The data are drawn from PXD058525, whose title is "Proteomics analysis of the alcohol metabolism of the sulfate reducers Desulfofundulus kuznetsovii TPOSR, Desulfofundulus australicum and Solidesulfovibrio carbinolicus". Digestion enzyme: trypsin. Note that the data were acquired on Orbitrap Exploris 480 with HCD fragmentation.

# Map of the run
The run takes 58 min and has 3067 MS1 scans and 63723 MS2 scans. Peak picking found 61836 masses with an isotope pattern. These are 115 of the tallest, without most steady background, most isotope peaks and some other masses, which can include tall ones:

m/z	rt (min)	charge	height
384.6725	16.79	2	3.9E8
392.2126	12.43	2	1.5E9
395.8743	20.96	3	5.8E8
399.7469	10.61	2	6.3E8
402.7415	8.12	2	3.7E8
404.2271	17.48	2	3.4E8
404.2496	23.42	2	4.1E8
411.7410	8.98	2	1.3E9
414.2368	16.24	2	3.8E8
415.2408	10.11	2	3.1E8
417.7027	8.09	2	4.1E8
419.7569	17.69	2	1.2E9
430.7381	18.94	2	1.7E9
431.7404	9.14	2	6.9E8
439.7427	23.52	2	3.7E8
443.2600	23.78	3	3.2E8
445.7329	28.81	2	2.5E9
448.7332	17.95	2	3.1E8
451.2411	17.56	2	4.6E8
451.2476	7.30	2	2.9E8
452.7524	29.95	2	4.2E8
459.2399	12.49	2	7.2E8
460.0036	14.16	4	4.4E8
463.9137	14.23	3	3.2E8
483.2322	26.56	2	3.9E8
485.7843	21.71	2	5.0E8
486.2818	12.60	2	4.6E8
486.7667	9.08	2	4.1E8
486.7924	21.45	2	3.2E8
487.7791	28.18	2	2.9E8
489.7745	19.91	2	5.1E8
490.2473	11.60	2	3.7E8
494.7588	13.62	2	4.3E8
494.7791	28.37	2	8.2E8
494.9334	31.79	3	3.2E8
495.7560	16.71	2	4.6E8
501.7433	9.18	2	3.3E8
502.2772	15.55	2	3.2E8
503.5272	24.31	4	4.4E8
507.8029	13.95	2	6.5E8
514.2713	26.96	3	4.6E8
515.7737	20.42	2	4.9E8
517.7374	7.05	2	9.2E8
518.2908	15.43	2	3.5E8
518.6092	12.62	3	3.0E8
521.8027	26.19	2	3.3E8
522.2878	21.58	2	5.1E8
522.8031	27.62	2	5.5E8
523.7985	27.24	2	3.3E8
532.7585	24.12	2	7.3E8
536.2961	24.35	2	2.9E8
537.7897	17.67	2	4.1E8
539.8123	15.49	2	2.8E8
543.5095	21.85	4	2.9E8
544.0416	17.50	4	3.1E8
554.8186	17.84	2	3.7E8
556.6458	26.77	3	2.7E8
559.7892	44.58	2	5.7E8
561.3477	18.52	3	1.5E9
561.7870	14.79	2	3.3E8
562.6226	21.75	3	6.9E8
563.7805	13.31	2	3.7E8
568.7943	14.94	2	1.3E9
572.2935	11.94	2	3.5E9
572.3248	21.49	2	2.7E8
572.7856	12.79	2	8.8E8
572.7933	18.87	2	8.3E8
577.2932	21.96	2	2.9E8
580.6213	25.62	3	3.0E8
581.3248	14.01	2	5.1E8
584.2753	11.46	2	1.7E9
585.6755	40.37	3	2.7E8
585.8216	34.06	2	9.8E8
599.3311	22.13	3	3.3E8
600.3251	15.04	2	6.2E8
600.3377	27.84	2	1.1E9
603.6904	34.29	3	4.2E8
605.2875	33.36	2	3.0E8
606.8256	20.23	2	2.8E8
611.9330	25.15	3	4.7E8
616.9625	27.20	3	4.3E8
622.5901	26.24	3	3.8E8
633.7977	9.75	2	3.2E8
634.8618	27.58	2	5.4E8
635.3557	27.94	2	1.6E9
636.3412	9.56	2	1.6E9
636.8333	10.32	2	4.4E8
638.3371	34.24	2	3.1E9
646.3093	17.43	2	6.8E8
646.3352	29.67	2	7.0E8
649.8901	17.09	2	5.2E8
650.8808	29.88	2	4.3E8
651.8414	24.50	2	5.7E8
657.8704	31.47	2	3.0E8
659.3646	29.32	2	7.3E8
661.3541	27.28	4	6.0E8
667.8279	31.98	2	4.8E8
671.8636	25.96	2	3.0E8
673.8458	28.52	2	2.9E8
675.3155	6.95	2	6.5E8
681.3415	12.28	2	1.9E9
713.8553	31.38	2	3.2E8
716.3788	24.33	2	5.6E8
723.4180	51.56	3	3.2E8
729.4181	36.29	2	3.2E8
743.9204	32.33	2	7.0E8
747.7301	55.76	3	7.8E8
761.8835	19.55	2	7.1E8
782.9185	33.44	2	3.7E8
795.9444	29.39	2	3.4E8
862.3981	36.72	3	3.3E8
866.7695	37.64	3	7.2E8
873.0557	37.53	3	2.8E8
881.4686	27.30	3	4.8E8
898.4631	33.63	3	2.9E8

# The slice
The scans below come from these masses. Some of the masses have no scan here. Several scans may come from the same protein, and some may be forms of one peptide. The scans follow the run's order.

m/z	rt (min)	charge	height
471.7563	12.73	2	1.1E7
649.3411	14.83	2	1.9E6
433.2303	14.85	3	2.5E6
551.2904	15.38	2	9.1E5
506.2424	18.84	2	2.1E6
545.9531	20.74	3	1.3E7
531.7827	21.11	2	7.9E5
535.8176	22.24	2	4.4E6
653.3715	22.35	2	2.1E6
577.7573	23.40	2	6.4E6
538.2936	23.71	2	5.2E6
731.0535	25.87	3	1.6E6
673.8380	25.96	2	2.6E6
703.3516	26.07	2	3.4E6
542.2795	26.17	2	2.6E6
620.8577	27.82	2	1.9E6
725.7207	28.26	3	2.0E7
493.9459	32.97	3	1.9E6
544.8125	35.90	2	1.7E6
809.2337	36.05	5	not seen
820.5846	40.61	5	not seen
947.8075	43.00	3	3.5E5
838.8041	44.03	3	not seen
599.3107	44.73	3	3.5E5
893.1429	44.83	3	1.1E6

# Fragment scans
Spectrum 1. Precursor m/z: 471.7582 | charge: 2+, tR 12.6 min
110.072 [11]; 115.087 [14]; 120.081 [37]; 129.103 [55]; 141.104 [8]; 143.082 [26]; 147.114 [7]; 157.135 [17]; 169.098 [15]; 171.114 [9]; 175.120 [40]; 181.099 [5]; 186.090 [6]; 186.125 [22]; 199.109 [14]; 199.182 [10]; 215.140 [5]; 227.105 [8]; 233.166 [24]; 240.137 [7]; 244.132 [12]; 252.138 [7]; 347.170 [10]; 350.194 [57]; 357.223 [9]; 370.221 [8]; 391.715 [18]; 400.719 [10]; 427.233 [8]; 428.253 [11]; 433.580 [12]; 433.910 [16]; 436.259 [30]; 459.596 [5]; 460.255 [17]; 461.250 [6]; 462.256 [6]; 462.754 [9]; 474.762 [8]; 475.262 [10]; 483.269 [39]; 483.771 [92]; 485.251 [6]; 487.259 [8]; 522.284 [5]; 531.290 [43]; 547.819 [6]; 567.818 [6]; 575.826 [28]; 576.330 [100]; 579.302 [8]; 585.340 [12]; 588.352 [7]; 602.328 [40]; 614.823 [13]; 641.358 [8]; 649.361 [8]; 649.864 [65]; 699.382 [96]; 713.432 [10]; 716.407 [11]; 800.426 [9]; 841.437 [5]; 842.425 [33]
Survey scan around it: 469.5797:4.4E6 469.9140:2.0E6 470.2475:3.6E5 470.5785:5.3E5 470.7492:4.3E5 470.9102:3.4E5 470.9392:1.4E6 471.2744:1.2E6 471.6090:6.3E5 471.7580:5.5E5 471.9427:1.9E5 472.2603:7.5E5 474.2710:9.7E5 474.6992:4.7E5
Ions assigned: 175.120 (y1), 347.170 (y3), 460.255 (y4), 531.290 (y5), 602.328 (y6), 699.382 (y7), 350.194 (y7++), 800.426 (y8), 400.719 (y8++), 143.082 (b2), 244.132 (b3), 391.715 (y8-H2O++), 427.233 (y9-H2O++), 115.087 (a2), 462.754 (parent-H2O++), 240.137 (internal-PAA)
Suggested sequence: AATPAAIGDR, 0.99

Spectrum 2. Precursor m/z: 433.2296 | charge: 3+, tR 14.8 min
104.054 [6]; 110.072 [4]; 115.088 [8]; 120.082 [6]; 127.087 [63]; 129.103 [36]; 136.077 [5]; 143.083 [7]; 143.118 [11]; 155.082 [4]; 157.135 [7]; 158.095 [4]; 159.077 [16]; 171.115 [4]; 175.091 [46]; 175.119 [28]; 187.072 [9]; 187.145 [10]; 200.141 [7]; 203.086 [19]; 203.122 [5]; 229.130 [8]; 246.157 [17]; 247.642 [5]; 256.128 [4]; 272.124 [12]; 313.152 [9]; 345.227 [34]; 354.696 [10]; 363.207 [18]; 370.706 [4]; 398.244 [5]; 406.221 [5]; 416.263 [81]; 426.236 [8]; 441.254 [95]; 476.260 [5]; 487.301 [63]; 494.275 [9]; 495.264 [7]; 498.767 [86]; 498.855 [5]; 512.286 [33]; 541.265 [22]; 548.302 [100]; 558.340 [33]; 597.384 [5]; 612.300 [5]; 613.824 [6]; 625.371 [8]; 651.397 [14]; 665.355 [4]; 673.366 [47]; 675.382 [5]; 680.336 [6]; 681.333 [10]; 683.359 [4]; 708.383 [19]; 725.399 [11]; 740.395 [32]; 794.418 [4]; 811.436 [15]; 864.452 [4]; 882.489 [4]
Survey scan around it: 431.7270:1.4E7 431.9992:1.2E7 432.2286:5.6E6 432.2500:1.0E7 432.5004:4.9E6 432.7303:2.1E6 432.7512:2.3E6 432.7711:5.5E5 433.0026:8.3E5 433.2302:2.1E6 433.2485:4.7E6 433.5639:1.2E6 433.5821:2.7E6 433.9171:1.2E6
Ions assigned: 175.119 (y1), 363.207 (y6++), 441.254 (y8++), 498.767 (y9++), 548.302 (y10++), 613.824 (y11++), 203.086 (b2), 158.095 (y1-NH3), 708.383 (y6-NH3), 354.696 (y6-NH3++), 175.091 (a2), 272.124 (internal-VDG), 104.054 (imm M)
Suggested sequence: AMVDGVPARPER, 0.99
Another precursor seems to contribute: KAPGTGIDAAAVAR/3 at m/z 433.25, with 200.141 (b2), 246.157 (y2), 345.227 (y3), 416.263 (y4), 487.301 (y5), 512.286 (b6), 558.340 (y6), 625.371 (b7), 673.366 (y7), 740.395 (b8), 811.436 (b9)

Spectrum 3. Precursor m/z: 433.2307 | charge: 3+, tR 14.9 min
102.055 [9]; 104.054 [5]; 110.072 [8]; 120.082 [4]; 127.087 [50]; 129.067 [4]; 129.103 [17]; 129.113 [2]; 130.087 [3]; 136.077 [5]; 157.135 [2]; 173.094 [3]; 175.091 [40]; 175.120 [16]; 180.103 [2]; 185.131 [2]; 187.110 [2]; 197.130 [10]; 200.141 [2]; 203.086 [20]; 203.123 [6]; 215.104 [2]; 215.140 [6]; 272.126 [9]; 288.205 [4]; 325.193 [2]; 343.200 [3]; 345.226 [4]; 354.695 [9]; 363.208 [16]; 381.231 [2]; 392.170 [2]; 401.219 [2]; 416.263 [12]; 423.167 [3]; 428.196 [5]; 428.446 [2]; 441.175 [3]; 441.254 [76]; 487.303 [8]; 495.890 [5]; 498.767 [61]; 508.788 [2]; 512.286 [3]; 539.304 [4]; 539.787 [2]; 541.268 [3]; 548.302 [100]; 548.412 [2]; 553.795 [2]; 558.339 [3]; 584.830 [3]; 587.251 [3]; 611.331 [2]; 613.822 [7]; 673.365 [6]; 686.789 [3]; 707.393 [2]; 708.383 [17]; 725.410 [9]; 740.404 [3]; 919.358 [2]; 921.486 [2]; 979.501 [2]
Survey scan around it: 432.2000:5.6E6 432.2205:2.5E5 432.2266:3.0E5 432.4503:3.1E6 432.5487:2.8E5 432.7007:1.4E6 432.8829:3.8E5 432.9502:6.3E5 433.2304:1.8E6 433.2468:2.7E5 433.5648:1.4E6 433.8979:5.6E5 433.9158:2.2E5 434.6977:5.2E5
The same precursor as scan 2 and at about the same time. Recurring here: that scan's b2, y1, y6++, y8++, y9++, y10++ and y11++.
Ions assigned: 175.120 (y1), 401.219 (y3), 725.410 (y6), 363.208 (y6++), 441.254 (y8++), 498.767 (y9++), 548.302 (y10++), 613.822 (y11++), 203.086 (b2), 539.304 (y4-H2O), 611.331 (y5-NH3), 707.393 (y6-H2O), 708.383 (y6-NH3), 354.695 (y6-NH3++), 979.501 (y9-NH3), 539.787 (y10-NH3++), 175.091 (a2), 187.110 (internal-VD-CO), 197.130 (internal-VP), 215.104 (internal-VD), 272.126 (internal-VDG), 102.055 (imm E), 104.054 (imm M), 129.113 (imm R)
Suggested sequence: AMVDGVPARPER, 0.99
Another precursor seems to contribute: KAPGTGIDAAAVAR/3 at m/z 433.25, with 200.141 (b2), 345.226 (y3), 416.263 (y4), 487.303 (y5), 512.286 (b6), 558.339 (y6), 673.365 (y7)

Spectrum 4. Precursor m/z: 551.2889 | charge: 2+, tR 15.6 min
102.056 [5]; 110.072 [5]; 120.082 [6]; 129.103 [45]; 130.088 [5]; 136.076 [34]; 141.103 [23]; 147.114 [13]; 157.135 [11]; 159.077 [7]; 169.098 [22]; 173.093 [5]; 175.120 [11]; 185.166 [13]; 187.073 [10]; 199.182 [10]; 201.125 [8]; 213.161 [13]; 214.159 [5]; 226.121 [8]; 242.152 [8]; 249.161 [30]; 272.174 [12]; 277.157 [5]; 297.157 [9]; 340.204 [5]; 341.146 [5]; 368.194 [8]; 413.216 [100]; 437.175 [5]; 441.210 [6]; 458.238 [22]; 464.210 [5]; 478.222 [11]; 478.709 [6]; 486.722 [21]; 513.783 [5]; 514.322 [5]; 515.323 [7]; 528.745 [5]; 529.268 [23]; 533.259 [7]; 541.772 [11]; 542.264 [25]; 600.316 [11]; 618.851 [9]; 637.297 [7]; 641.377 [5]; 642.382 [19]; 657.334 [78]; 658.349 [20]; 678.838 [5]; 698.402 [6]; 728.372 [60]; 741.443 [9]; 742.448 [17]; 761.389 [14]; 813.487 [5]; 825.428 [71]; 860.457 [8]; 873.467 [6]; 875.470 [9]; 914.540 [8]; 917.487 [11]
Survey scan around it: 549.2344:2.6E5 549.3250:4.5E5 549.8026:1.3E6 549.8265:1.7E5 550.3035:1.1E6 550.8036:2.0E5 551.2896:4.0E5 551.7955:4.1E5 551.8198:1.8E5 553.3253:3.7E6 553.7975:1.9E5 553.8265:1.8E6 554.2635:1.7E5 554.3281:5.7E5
Ions assigned: 175.120 (y1), 458.238 (y4), 529.268 (y5), 600.316 (y6), 657.334 (y7), 728.372 (y8), 825.428 (y9), 413.216 (y9++), 277.157 (b2), 441.210 (y4-NH3), 249.161 (a2), 141.103 (internal-PA-CO), 159.077 (internal-GE-CO), 169.098 (internal-PA), 187.073 (internal-GE), 226.121 (internal-PAG), 297.157 (internal-PAGA), 368.194 (internal-PAGAA), 102.056 (imm E), 136.076 (imm Y)
Suggested sequence: LYPAGAAPGER, 0.99

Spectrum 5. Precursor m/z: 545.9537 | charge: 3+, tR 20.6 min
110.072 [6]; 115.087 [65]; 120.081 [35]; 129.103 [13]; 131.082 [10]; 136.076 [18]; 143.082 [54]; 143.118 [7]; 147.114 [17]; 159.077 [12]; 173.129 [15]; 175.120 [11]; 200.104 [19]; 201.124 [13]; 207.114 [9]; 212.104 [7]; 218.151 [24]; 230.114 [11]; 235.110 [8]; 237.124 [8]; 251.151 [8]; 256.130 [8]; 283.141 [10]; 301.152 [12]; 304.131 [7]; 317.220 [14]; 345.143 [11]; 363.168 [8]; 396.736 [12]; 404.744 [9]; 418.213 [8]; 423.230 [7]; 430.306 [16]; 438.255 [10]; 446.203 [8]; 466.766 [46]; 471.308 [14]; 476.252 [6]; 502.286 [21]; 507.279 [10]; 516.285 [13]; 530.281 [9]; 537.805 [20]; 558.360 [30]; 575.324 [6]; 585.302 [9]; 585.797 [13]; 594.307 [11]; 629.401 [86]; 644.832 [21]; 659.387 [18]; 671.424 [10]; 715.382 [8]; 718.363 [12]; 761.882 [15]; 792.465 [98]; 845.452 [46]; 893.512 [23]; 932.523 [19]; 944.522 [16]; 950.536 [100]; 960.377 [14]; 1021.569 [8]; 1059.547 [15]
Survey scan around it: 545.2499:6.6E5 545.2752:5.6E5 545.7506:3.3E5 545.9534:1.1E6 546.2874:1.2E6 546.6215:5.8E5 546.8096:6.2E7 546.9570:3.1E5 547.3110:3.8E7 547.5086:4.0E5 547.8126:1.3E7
Ions assigned: 175.120 (y1), 471.308 (y4), 659.387 (y6), 845.452 (y8), 423.230 (y8++), 944.522 (y9), 1059.547 (y10), 530.281 (y10++), 594.307 (y11++), 644.832 (y12++), 718.363 (y13++), 761.882 (y14++), 201.124 (b2), 585.302 (y11-H2O++), 585.797 (y11-NH3++), 173.129 (a2), 256.130 (internal-SPA), 345.143 (internal-TQD), 120.081 (imm F)
Suggested sequence: LSFTQDVGETSPAKR, 0.99
Another precursor seems to contribute: AAGTYAQLVAK/2 at m/z 546.81, with 143.082 (b2), 147.114 (y1), 200.104 (b3), 218.151 (y2), 301.152 (b4), 317.220 (y3), 430.306 (y4), 558.360 (y5), 629.401 (y6), 792.465 (y7), 893.512 (y8), 950.536 (y9), 1021.569 (y10)

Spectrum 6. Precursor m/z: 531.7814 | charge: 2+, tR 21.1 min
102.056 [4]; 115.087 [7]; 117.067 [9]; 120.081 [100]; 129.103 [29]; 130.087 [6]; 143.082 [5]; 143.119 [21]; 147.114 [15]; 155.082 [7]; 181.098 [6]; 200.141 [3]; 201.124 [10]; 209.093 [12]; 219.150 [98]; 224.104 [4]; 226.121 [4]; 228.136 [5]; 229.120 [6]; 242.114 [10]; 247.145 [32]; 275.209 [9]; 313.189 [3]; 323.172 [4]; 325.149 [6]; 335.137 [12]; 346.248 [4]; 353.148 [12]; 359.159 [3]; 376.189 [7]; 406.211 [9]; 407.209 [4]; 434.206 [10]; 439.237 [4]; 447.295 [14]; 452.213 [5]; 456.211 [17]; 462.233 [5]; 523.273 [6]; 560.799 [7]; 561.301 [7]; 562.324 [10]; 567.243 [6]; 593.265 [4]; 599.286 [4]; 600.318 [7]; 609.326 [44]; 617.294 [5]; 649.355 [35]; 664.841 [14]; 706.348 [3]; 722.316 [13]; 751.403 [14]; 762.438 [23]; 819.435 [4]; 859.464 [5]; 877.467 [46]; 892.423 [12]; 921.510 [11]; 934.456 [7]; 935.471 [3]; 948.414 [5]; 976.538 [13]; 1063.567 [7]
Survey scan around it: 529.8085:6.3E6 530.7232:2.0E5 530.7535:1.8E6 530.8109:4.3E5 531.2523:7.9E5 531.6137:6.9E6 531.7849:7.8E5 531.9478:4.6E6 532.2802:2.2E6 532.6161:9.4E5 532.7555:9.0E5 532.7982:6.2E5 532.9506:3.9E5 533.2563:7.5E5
Ions assigned: 147.114 (y1), 593.265 (y5), 706.348 (y6), 819.435 (y7), 934.456 (y8), 129.103 (y1-H2O), 130.087 (y1-NH3), 226.121 (b2-H2O), 523.273 (parent-NH3++), 102.056 (imm E)
Suggested sequence: KDILADMEK, 0.90
Another precursor seems to contribute: FVEPGSVDLSDTAKK/3 at m/z 531.61, with 247.145 (b2), 275.209 (y2), 346.248 (y3), 376.189 (b3), 447.295 (y4), 562.324 (y5), 617.294 (b6), 649.355 (y6), 762.438 (y7), 877.467 (y8), 976.538 (y9), 1063.567 (y10)

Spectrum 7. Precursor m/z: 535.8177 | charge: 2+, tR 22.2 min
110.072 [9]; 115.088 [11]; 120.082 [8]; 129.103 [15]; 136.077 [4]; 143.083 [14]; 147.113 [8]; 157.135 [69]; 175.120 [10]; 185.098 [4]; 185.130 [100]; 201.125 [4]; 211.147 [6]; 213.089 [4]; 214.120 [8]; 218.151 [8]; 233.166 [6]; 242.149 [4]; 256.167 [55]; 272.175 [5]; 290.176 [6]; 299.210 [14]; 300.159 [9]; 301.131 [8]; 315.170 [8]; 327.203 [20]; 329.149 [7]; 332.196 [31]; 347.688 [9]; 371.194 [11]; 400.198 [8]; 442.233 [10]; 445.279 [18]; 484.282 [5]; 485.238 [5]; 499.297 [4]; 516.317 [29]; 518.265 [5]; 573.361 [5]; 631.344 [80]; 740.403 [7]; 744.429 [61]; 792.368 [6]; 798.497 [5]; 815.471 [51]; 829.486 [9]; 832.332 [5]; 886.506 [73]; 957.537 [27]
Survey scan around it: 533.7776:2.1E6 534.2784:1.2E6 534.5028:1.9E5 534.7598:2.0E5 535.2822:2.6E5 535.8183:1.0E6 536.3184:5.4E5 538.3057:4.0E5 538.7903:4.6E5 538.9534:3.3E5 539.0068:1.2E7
Ions assigned: 147.113 (y1), 218.151 (y2), 332.196 (y3), 445.279 (y4), 516.317 (y5), 631.344 (y6), 744.429 (y7), 815.471 (y8), 886.506 (y9), 957.537 (y10), 185.130 (b2), 256.167 (b3), 327.203 (b4), 129.103 (y1-H2O), 201.125 (y2-NH3), 315.170 (y3-NH3), 157.135 (a2), 299.210 (a4), 115.088 (internal-AA-CO), 143.083 (internal-AA), 214.120 (internal-AAA), 300.159 (internal-AID), 371.194 (internal-AAID)
Suggested sequence: LAAAIDAINAK, 0.99

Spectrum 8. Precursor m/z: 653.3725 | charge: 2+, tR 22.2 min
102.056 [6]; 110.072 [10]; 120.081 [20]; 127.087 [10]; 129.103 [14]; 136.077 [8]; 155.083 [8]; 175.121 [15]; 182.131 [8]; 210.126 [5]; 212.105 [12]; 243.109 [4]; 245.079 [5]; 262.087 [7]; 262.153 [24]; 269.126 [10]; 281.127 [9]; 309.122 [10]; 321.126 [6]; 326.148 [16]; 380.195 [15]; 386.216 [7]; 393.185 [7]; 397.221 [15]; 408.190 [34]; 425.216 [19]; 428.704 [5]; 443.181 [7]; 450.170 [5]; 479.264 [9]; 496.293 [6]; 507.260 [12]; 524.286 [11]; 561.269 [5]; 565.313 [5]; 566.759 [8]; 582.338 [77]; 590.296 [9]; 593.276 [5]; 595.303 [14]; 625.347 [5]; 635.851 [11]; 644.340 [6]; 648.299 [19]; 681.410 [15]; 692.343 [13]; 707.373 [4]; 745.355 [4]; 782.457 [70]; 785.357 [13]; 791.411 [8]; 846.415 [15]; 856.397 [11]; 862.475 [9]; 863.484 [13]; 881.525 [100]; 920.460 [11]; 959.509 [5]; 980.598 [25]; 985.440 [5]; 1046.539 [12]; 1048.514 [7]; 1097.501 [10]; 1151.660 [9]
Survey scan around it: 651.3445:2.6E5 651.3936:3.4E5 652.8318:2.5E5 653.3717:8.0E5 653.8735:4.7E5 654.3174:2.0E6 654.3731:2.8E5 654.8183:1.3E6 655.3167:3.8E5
Ions assigned: 175.121 (y1), 386.216 (y4), 582.338 (y6), 681.410 (y7), 782.457 (y8), 881.525 (y9), 980.598 (y10), 1151.660 (y12), 155.083 (b2), 212.105 (b3), 326.148 (b4), 425.216 (b5), 524.286 (b6), 565.313 (y6-NH3), 309.122 (b4-NH3), 408.190 (b5-NH3), 507.260 (b6-NH3), 707.373 (b8-NH3), 127.087 (a2), 397.221 (a5), 496.293 (a6), 269.126 (internal-PGN)
Suggested sequence: GPGNVVTVPVGPGR, 0.99

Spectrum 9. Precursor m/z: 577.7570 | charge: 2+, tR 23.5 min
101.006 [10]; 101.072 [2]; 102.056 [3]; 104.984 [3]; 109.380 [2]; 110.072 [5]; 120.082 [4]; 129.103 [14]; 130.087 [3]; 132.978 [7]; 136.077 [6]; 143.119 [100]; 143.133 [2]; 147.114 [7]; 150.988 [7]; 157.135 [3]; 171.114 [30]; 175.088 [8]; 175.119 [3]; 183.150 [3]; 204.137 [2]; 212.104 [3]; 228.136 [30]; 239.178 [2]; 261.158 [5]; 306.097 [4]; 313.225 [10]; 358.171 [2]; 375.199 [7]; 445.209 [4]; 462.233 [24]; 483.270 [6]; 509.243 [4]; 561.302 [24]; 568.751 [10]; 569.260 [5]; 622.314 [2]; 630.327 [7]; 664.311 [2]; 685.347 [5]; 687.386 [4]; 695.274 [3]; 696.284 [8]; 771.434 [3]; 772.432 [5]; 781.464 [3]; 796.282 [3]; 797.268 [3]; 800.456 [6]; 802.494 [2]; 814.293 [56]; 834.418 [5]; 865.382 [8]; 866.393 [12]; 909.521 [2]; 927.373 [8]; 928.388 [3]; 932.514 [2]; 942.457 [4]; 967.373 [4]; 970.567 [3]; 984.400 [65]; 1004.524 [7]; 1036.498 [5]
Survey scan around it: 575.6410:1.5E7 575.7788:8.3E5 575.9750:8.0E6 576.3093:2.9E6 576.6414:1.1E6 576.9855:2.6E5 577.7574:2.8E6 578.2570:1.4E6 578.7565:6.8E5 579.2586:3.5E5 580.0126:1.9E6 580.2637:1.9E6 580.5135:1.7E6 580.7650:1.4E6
Ions assigned: no assignments
Suggested sequence: unidentified

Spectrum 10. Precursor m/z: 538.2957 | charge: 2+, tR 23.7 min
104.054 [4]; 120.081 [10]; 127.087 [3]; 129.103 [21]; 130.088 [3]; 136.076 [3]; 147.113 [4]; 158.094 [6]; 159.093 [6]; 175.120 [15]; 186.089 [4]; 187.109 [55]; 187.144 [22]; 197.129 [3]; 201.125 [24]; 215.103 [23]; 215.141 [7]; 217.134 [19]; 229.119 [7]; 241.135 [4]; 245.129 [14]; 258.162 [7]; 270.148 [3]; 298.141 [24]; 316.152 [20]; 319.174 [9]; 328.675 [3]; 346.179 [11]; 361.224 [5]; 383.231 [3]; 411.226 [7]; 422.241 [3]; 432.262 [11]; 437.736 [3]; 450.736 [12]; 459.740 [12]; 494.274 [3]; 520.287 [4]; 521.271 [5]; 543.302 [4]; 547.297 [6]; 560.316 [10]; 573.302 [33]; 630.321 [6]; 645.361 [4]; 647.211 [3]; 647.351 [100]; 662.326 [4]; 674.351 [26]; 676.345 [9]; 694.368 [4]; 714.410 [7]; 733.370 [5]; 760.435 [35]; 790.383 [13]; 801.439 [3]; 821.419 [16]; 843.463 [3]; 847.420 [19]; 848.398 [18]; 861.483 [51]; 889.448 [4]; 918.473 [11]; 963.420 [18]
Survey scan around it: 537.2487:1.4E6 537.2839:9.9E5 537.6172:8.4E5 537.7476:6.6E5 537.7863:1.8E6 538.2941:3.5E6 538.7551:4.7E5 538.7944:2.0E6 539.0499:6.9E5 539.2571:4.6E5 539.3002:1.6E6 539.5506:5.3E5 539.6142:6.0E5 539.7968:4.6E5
Ions assigned: 175.120 (y1), 319.174 (y3), 432.262 (y4), 560.316 (y5), 647.351 (y6), 760.435 (y7), 861.483 (y8), 215.103 (b2), 316.152 (b3), 158.094 (y1-NH3), 630.321 (y6-NH3), 422.241 (y8-H2O++), 298.141 (b3-H2O), 411.226 (b4-H2O), 187.109 (a2), 187.144 (internal-TI-CO), 197.129 (internal-TI-H2O), 201.125 (internal-VT), 215.141 (internal-TI)
Suggested sequence: DVTISQLSGR, 0.99
Another precursor seems to contribute: IDDADSWVR/2 at m/z 538.75, with 229.119 (b2), 547.297 (y4), 662.326 (y5), 733.370 (y6), 848.398 (y7), 963.420 (y8)

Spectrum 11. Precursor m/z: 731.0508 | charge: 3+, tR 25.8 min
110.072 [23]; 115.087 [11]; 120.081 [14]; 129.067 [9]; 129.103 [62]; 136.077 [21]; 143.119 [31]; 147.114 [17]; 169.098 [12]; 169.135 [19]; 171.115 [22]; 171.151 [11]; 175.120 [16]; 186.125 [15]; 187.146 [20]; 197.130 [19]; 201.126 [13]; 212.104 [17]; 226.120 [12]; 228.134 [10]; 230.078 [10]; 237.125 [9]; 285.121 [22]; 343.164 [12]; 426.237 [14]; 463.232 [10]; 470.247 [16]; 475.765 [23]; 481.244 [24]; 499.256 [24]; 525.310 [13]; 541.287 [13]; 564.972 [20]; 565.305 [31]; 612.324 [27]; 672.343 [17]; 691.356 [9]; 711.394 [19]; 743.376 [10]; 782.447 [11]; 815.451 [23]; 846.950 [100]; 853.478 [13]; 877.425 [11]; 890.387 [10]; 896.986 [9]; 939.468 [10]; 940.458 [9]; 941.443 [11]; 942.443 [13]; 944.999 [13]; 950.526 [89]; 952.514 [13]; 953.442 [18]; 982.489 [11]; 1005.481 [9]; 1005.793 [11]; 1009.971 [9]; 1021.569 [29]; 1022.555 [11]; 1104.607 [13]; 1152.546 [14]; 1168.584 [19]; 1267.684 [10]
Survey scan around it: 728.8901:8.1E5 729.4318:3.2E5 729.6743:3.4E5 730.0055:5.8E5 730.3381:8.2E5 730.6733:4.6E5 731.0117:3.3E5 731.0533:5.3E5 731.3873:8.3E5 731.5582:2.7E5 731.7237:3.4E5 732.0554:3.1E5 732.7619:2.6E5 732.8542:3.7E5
Ions assigned: 175.120 (y1), 470.247 (y4), 541.287 (y5), 612.324 (y6), 711.394 (y7), 853.478 (y9), 950.526 (y10), 475.765 (y10++), 1021.569 (y11), 1168.584 (y12), 1267.684 (y13), 846.950 (y18++), 944.999 (y20++), 129.067 (b2), 499.256 (b6), 285.121 (b4-H2O), 481.244 (b6-H2O), 143.119 (internal-AV-CO), 169.098 (internal-PA), 169.135 (internal-PV-CO), 171.115 (internal-AV), 197.130 (internal-PV), 201.126 (internal-SL), 226.120 (internal-PAG), 426.237 (internal-PAGSL), 525.310 (internal-PAGSLV), 110.072 (imm H)
Suggested sequence: AGSSPVPAGSLVM[Oxidation]APAAVAAHTGR, 0.99

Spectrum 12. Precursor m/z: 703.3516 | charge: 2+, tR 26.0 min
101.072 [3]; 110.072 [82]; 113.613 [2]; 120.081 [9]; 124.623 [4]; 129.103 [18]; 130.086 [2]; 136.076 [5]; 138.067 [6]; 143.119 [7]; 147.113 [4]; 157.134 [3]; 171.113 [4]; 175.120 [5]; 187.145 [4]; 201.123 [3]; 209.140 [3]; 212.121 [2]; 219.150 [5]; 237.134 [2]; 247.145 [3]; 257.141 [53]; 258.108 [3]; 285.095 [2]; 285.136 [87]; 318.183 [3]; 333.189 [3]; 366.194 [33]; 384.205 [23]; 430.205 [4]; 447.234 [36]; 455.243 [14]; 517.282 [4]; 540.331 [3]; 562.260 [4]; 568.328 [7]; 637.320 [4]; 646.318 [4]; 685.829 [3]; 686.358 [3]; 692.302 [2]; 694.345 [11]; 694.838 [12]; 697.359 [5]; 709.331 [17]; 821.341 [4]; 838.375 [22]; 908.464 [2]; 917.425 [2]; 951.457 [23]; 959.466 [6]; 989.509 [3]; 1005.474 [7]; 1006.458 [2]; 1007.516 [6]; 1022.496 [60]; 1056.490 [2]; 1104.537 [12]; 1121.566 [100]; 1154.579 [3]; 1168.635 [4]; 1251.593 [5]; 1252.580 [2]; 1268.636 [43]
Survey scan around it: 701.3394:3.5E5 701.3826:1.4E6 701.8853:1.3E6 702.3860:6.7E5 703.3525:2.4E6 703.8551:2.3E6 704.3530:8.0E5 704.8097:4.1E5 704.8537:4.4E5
Ions assigned: 447.234 (y4), 562.260 (y5), 709.331 (y6), 838.375 (y7), 951.457 (y8), 1022.496 (y9), 1121.566 (y10), 1268.636 (y11), 285.136 (b2), 384.205 (b3), 455.243 (b4), 568.328 (b5), 959.466 (b8), 637.320 (b11++), 430.205 (y4-NH3), 692.302 (y6-NH3), 821.341 (y7-NH3), 1005.474 (y9-NH3), 1104.537 (y10-NH3), 366.194 (b3-H2O), 257.141 (a2), 540.331 (a5), 694.345 (parent-H2O++), 694.838 (parent-NH3++), 143.119 (internal-VA-CO), 171.113 (internal-VA), 219.150 (internal-FV-CO), 247.145 (internal-FV), 318.183 (internal-FVA), 110.072 (imm H), 120.081 (imm F)
Suggested sequence: HFVALEFDGTRN, 0.99

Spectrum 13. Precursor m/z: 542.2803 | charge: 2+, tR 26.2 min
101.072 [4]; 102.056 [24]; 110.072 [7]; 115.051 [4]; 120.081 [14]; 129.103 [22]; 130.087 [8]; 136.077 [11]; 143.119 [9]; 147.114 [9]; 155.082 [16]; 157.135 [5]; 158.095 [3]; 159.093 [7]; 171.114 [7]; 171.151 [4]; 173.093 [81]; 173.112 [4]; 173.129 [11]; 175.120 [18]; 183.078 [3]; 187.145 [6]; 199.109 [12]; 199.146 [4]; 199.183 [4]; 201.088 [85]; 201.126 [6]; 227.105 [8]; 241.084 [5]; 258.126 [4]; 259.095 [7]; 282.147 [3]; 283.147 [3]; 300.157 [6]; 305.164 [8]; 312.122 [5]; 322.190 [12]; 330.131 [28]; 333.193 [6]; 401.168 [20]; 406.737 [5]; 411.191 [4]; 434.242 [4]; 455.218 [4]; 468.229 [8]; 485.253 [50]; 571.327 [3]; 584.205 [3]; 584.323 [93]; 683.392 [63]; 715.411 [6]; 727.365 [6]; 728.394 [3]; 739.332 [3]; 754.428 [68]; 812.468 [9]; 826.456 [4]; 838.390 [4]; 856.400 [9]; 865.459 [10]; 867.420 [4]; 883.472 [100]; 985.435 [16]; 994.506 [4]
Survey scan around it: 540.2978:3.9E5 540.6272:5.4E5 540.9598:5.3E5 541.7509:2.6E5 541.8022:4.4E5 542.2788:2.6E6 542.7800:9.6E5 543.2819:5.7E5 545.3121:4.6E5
Ions assigned: 175.120 (y1), 322.190 (y2), 485.253 (y3), 584.323 (y4), 683.392 (y5), 754.428 (y6), 883.472 (y7), 201.088 (b2), 330.131 (b3), 401.168 (b4), 158.095 (y1-NH3), 305.164 (y2-NH3), 468.229 (y3-NH3), 865.459 (y7-H2O), 994.506 (y8-H2O), 183.078 (b2-H2O), 312.122 (b3-H2O), 173.093 (a2), 143.119 (internal-AV-CO), 171.114 (internal-AV), 171.151 (internal-VV-CO), 199.146 (internal-VV), 241.084 (internal-EE-H2O), 259.095 (internal-EE), 282.147 (internal-EAV-H2O), 300.157 (internal-EAV), 102.056 (imm E), 120.081 (imm F), 136.077 (imm Y)
Suggested sequence: AEEAVVYFR, 0.99

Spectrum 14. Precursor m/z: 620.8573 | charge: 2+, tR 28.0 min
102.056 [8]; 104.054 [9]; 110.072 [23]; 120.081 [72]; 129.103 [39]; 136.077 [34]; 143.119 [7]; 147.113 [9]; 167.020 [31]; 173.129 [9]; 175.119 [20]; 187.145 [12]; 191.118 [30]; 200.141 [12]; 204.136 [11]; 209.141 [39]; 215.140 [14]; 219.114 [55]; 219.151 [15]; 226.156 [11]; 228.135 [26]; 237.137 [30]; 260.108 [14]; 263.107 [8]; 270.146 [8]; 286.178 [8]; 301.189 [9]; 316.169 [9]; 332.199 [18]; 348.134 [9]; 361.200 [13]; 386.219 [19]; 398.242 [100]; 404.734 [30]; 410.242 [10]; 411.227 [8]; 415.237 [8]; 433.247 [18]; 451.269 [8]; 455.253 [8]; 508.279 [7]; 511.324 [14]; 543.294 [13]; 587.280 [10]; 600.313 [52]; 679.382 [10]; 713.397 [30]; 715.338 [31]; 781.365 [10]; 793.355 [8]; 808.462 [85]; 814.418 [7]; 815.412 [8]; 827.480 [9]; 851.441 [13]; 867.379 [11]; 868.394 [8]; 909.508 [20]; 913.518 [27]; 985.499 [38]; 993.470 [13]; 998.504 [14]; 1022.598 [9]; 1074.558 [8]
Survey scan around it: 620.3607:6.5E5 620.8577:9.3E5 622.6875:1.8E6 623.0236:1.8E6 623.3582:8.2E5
Ions assigned: 147.113 (y1), 204.136 (y2), 301.189 (y3), 398.242 (y4), 511.324 (y5), 808.462 (y8), 404.734 (y8++), 909.508 (y9), 1022.598 (y10), 219.114 (b2), 332.199 (b3), 433.247 (b4), 129.103 (y1-H2O), 415.237 (b4-H2O), 191.118 (a2), 270.146 (internal-TPA), 286.178 (internal-ALT), 411.227 (internal-PAEL), 508.279 (internal-PAELP), 102.056 (imm E), 120.081 (imm F)
Suggested sequence: FALTPAELPPGK, 0.99

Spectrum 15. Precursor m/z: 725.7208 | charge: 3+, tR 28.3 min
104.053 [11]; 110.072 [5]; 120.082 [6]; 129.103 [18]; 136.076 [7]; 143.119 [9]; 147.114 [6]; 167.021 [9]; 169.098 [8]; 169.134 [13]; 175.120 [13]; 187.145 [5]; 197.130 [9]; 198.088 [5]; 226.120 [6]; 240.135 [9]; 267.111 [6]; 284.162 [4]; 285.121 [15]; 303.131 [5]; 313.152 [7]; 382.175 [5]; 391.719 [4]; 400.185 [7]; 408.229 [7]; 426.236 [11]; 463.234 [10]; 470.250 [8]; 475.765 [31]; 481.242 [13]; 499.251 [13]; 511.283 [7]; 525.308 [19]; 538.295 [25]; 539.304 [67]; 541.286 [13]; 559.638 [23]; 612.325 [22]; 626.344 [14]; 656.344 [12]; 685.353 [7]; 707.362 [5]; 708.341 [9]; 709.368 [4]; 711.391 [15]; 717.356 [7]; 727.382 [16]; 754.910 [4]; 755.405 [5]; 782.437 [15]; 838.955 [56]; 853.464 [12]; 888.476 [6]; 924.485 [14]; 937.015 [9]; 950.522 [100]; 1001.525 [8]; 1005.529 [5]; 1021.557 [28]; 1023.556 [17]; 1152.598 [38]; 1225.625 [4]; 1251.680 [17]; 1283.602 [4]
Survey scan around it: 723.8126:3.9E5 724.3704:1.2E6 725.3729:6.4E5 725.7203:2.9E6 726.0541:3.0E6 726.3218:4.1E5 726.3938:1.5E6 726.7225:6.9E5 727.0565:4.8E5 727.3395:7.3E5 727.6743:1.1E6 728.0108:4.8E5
Relative to scan 11, this peptide measures about 15.99 Da lighter. The peaks in common include scan 11's y4, y5, y6, y7, y9, y10, y10++ and y11. Shifted by that mass, divided by the ion's charge: scan 11's y12 to 1152.598, y13 to 1251.680, y18++ to 838.955, y20++ to 937.015.
Ions assigned: 175.120 (y1), 470.250 (y4), 541.286 (y5), 612.325 (y6), 711.391 (y7), 782.437 (y8), 391.719 (y8++), 853.464 (y9), 950.522 (y10), 475.765 (y10++), 1021.557 (y11), 511.283 (y11++), 1152.598 (y12), 1251.680 (y13), 626.344 (y13++), 754.910 (y16++), 838.955 (y18++), 888.476 (y19++), 937.015 (y20++), 303.131 (b4), 400.185 (b5), 499.251 (b6), 924.485 (b11), 1023.556 (b12), 1225.625 (b14), 198.088 (b3-H2O), 285.121 (b4-H2O), 382.175 (b5-H2O), 481.242 (b6-H2O), 1005.529 (b12-H2O), 169.098 (internal-PA), 169.134 (internal-PV-CO), 197.130 (internal-PV), 226.120 (internal-PAG), 240.135 (internal-APA), 284.162 (internal-SPV), 313.152 (internal-PAGS), 426.236 (internal-PAGSL), 525.308 (internal-PAGSLV), 104.053 (imm M), 110.072 (imm H)
Suggested sequence: AGSSPVPAGSLVMAPAAVAAHTGR, 0.99

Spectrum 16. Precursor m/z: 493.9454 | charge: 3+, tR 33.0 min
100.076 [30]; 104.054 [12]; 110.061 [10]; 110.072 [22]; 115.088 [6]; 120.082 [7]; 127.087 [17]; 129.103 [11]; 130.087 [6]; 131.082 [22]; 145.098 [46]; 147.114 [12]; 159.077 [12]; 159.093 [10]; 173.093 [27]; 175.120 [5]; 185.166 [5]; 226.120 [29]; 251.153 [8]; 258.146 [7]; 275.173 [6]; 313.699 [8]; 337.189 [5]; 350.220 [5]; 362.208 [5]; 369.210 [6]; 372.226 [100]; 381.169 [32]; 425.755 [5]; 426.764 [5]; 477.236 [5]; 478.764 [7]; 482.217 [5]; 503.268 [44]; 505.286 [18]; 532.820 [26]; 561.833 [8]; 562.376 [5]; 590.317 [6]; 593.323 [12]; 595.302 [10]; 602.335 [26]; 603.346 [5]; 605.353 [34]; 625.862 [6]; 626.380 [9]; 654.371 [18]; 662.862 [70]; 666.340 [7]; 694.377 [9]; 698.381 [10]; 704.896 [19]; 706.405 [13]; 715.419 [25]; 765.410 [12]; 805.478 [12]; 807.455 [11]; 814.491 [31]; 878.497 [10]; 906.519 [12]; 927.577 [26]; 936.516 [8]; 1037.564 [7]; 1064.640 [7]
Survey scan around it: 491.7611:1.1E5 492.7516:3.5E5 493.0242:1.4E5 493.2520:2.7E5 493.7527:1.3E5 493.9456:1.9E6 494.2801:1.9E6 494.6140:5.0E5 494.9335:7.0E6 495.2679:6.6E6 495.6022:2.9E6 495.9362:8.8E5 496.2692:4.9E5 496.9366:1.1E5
Ions assigned: 147.114 (y1), 275.173 (y2), 372.226 (y3), 503.268 (y4), 602.335 (y5), 715.419 (y6), 814.491 (y7), 927.577 (y8), 1064.640 (y9), 532.820 (y9++), 625.862 (y10++), 654.371 (y11++), 704.896 (y12++), 173.093 (b2), 666.340 (b6), 765.410 (b7), 878.497 (b8), 129.103 (y1-H2O), 130.087 (y1-NH3), 258.146 (y2-NH3), 145.098 (a2), 131.082 (internal-TG-CO), 159.077 (internal-TG), 226.120 (internal-PQ), 251.153 (internal-HL), 350.220 (internal-HLV), 381.169 (internal-GWH), 482.217 (internal-TGWH), 104.054 (imm M), 110.072 (imm H), 159.093 (imm W)
Suggested sequence: ATGWHLVLVMPQK, 0.99

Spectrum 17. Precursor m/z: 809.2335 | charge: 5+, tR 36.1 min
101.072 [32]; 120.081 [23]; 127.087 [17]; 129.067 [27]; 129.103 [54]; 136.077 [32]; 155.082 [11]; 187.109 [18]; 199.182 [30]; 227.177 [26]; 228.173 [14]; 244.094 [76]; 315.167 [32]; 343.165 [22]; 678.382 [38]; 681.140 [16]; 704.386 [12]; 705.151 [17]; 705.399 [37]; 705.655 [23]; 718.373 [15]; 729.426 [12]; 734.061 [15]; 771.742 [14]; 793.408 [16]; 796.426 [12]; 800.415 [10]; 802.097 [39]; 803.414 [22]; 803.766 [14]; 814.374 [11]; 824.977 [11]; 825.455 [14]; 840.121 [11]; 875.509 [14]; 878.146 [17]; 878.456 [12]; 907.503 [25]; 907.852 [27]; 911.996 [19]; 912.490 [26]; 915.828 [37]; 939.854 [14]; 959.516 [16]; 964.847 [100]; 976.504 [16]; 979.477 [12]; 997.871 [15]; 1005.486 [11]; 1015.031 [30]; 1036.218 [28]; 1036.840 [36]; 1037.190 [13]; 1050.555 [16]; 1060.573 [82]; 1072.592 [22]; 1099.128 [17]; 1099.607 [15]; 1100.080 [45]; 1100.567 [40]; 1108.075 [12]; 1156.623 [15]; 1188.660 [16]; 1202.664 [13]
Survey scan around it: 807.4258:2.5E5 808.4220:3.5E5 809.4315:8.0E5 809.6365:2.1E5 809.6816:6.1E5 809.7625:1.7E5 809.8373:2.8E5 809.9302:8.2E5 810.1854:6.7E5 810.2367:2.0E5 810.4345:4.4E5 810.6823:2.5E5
Ions assigned: no assignments
Suggested sequence: not identified
Seems to contain ions of: GADVFNNLPNKLESYDAVVKPAVDPYTAVK/4 at m/z 809.43, with 129.067 (b2), 244.094 (b3), 678.382 (y6), 793.408 (y7), 1060.573 (y10), 1188.660 (y11)

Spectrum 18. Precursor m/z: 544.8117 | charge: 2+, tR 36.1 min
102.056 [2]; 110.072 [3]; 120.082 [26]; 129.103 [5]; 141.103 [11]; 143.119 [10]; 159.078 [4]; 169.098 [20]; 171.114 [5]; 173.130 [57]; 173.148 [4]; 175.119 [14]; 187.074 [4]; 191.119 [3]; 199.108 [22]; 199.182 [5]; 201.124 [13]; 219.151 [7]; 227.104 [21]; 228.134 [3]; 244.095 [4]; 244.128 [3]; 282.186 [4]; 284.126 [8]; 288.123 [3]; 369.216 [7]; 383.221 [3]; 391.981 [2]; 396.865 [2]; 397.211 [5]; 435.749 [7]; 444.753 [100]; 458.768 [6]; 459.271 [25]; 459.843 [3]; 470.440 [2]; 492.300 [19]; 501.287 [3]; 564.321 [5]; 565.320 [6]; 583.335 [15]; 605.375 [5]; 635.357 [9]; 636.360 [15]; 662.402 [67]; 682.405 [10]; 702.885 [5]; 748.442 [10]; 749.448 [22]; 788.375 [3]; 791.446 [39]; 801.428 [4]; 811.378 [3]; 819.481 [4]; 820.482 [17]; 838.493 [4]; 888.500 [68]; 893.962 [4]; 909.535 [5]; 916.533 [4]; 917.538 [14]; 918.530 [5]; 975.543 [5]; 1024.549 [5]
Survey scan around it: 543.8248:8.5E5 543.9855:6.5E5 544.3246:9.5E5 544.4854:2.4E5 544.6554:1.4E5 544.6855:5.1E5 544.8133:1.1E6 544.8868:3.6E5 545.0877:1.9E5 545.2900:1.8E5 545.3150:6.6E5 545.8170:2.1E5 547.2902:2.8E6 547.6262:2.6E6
Ions assigned: 175.119 (y1), 492.300 (y4), 605.375 (y5), 662.402 (y6), 791.446 (y7), 888.500 (y8), 444.753 (y8++), 201.124 (b2), 435.749 (y8-H2O++), 173.130 (a2), 159.078 (internal-EG-CO), 187.074 (internal-EG), 199.108 (internal-PE-CO), 227.104 (internal-PE), 228.134 (internal-GLG), 284.126 (internal-PEG), 397.211 (internal-LPEG), 102.056 (imm E), 120.082 (imm F)
Suggested sequence: SLPEGLGLFR, 0.99
Another precursor seems to contribute: VAPALAFLER/2 at m/z 543.82, with 171.114 (b2), 564.321 (y4), 635.357 (y5), 748.442 (y6), 819.481 (y7), 916.533 (y8)

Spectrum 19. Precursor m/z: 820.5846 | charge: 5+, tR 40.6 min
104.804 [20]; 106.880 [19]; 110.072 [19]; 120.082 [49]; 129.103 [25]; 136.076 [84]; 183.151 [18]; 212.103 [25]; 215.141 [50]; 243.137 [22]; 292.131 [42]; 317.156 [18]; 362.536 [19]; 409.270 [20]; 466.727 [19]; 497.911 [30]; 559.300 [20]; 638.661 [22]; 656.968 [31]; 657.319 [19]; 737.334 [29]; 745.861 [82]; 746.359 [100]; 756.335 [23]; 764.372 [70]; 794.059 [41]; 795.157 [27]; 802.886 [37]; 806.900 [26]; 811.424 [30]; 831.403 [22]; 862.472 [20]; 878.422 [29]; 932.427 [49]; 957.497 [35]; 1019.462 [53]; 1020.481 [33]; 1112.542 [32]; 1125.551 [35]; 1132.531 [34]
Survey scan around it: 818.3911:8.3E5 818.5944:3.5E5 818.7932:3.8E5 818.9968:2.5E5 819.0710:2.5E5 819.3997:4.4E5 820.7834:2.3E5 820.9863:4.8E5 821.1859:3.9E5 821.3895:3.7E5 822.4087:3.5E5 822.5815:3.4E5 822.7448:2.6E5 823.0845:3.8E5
Ions assigned: no assignments
Suggested sequence: unidentified

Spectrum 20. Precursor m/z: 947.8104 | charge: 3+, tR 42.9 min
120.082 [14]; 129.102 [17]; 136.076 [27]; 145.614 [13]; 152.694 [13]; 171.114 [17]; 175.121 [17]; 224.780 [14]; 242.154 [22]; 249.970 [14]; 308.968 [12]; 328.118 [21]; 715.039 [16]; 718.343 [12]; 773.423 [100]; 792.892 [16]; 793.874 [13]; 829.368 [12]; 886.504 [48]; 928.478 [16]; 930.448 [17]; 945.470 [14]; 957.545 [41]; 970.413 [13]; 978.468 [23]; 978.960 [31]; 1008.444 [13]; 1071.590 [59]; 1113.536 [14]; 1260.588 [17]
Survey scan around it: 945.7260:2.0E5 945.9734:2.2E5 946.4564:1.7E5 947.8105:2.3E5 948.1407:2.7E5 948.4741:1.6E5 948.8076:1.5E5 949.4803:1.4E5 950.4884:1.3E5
Ions assigned: 175.121 (y1), 773.423 (y7), 886.504 (y8), 957.545 (y9), 1071.590 (y10), 171.114 (b2), 242.154 (b3), 793.874 (b16++), 829.368 (b17++), 978.468 (b20++), 328.118 (internal-PDD)
Suggested sequence: GLAAMGLDKAEDSPDDALNAIGEAVIER, 0.90

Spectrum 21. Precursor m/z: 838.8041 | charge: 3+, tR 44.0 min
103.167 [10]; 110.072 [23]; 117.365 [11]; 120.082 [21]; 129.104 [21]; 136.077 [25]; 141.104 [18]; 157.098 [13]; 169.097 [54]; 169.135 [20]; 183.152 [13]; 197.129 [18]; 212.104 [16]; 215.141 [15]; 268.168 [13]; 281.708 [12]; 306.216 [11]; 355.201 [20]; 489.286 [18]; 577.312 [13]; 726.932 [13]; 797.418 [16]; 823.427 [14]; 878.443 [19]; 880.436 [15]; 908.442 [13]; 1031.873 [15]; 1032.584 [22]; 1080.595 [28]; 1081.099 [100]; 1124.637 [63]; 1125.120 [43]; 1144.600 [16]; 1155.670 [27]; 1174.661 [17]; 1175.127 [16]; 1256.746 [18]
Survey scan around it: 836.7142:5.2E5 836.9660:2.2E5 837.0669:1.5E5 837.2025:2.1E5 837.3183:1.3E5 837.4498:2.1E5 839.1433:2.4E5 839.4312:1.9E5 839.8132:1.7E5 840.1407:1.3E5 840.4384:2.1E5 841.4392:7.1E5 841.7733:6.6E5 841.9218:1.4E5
Ions assigned: 489.286 (y4), 1155.670 (y10), 1256.746 (y11), 1080.595 (y19++), 169.097 (b2), 268.168 (b3), 355.201 (b4), 129.104 (y1-H2O), 141.104 (a2), 577.312 (internal-PHQLT), 110.072 (imm H), 136.077 (imm Y)
Suggested sequence: APVSPPAYPHQLTPELLTLWGVK, 0.90

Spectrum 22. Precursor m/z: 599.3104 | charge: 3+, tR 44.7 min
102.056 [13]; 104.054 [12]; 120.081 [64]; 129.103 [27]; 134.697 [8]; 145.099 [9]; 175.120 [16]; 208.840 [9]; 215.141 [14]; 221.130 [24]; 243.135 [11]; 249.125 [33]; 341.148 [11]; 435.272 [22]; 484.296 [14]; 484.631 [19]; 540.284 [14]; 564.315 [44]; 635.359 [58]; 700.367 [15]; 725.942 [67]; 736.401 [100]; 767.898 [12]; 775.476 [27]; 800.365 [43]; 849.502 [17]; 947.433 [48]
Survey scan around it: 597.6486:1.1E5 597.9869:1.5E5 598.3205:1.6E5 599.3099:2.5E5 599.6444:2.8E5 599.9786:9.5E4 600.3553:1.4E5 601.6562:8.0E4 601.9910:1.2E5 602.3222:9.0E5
Ions assigned: 175.120 (y1), 435.272 (y3), 564.315 (y4), 635.359 (y5), 736.401 (y6), 540.284 (b5), 800.365 (b7), 947.433 (b8), 215.141 (internal-LT), 243.135 (internal-EL), 341.148 (internal-PDQ), 102.056 (imm E), 104.054 (imm M), 120.081 (imm F)
Suggested sequence: KPDQAMEFLTAELFR, 0.99

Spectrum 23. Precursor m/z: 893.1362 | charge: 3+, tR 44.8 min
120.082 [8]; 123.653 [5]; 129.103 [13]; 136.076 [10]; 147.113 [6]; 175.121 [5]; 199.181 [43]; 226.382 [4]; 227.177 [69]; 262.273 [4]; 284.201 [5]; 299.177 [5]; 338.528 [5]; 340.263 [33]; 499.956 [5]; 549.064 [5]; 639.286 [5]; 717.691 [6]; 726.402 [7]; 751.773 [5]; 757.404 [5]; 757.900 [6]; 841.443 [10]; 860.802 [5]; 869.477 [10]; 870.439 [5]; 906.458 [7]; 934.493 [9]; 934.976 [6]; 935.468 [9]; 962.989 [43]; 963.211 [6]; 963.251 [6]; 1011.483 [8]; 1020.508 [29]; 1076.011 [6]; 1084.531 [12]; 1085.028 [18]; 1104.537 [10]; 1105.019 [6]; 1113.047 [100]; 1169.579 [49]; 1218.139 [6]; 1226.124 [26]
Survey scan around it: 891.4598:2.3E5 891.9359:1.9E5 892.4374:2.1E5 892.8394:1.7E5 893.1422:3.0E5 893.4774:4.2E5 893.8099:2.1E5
Ions assigned: 175.121 (y1), 869.477 (y6), 726.402 (y11++), 841.443 (y13++), 934.493 (y15++), 962.989 (y16++), 1020.508 (y17++), 1084.531 (y18++), 1113.047 (y19++), 1169.579 (y20++), 1226.124 (y21++), 227.177 (b2), 340.263 (b3), 1011.483 (y17-H2O++), 1076.011 (y18-NH3++), 1104.537 (y19-NH3++), 199.181 (a2), 284.201 (internal-LLG), 299.177 (internal-LGQ), 120.082 (imm F), 136.076 (imm Y), 1085.028 (y18++ 13C)
Suggested sequence: ILLLGQDGGETETLRPDYVFWVR, 0.90

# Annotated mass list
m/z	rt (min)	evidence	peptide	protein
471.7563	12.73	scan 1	AATPAAIGDR	Uncharacterized protein (A0A4P6HSB6)
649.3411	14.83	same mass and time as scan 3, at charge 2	AMVDGVPARPER	Glycosyltransferase RgtA/B/C/D-like domain-containing protein (A0A4P6HT11)
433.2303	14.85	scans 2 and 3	AMVDGVPARPER	Glycosyltransferase RgtA/B/C/D-like domain-containing protein (A0A4P6HT11)
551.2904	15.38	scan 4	LYPAGAAPGER	Glycosyltransferase RgtA/B/C/D-like domain-containing protein (A0A4P6HT11)
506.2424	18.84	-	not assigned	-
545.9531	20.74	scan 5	LSFTQDVGETSPAKR	Uncharacterized protein (A0A4P6HSB6)
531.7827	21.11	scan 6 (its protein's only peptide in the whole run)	KDILADMEK	Uncharacterized protein (A0A4P6HM76) (rests on one peptide)
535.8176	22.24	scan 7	LAAAIDAINAK	Histidine kinase (A0A4P6HQY3)
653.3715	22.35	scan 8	GPGNVVTVPVGPGR	Glycosyltransferase RgtA/B/C/D-like domain-containing protein (A0A4P6HT11)
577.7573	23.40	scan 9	not assigned	-
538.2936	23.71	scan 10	DVTISQLSGR	Histidine kinase (A0A4P6HQY3)
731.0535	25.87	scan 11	AGSSPVPAGSLVM[Oxidation]APAAVAAHTGR	Uncharacterized protein (A0A4P6HSB6)
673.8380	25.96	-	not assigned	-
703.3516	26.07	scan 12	HFVALEFDGTRN	Glycosyltransferase RgtA/B/C/D-like domain-containing protein (A0A4P6HT11)
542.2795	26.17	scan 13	AEEAVVYFR	Histidine kinase (A0A4P6HQY3)
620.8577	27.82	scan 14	FALTPAELPPGK	Glycosyltransferase RgtA/B/C/D-like domain-containing protein (A0A4P6HT11)
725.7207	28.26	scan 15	AGSSPVPAGSLVMAPAAVAAHTGR	Uncharacterized protein (A0A4P6HSB6)
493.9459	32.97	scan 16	ATGWHLVLVMPQK	Histidine kinase (A0A4P6HQY3)
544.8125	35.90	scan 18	SLPEGLGLFR	Glycosyltransferase RgtA/B/C/D-like domain-containing protein (A0A4P6HT11)
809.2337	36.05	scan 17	not assigned	-
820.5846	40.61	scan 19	not assigned	-
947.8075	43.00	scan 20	GLAAMGLDKAEDSPDDALNAIGEAVIER	Histidine kinase (A0A4P6HQY3)
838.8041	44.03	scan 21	APVSPPAYPHQLTPELLTLWGVK	Glycosyltransferase RgtA/B/C/D-like domain-containing protein (A0A4P6HT11)
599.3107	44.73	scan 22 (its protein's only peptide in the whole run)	KPDQAMEFLTAELFR	DNA polymerase III subunit delta (A0A4P6I5B0) (rests on one peptide)
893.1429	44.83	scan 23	ILLLGQDGGETETLRPDYVFWVR	Glycosyltransferase RgtA/B/C/D-like domain-containing protein (A0A4P6HT11)

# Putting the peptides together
- Scans 1, 5, 11 and 15: 3 peptides of Uncharacterized protein (C3Y92_18290, A0A4P6HSB6, Solidesulfovibrio carbinolicus). These scans cover residues 7-21 and 41-74 of its 239 residues.
- Scans 2, 3, 4, 8, 12, 14, 18, 21 and 23: 8 peptides of Glycosyltransferase RgtA/B/C/D-like domain-containing protein (C3Y92_19470, A0A4P6HT11, Solidesulfovibrio carbinolicus). These scans cover residues 474-496, 607-629, 649-670, 711-721 and 832-869 of its 869 residues.
- Scans 7, 10, 13, 16 and 20: 5 peptides of Histidine kinase (C3Y92_19065, A0A4P6HQY3, Solidesulfovibrio carbinolicus). These scans cover residues 228-237, 267-286, 290-317 and 342-354 of its 357 residues.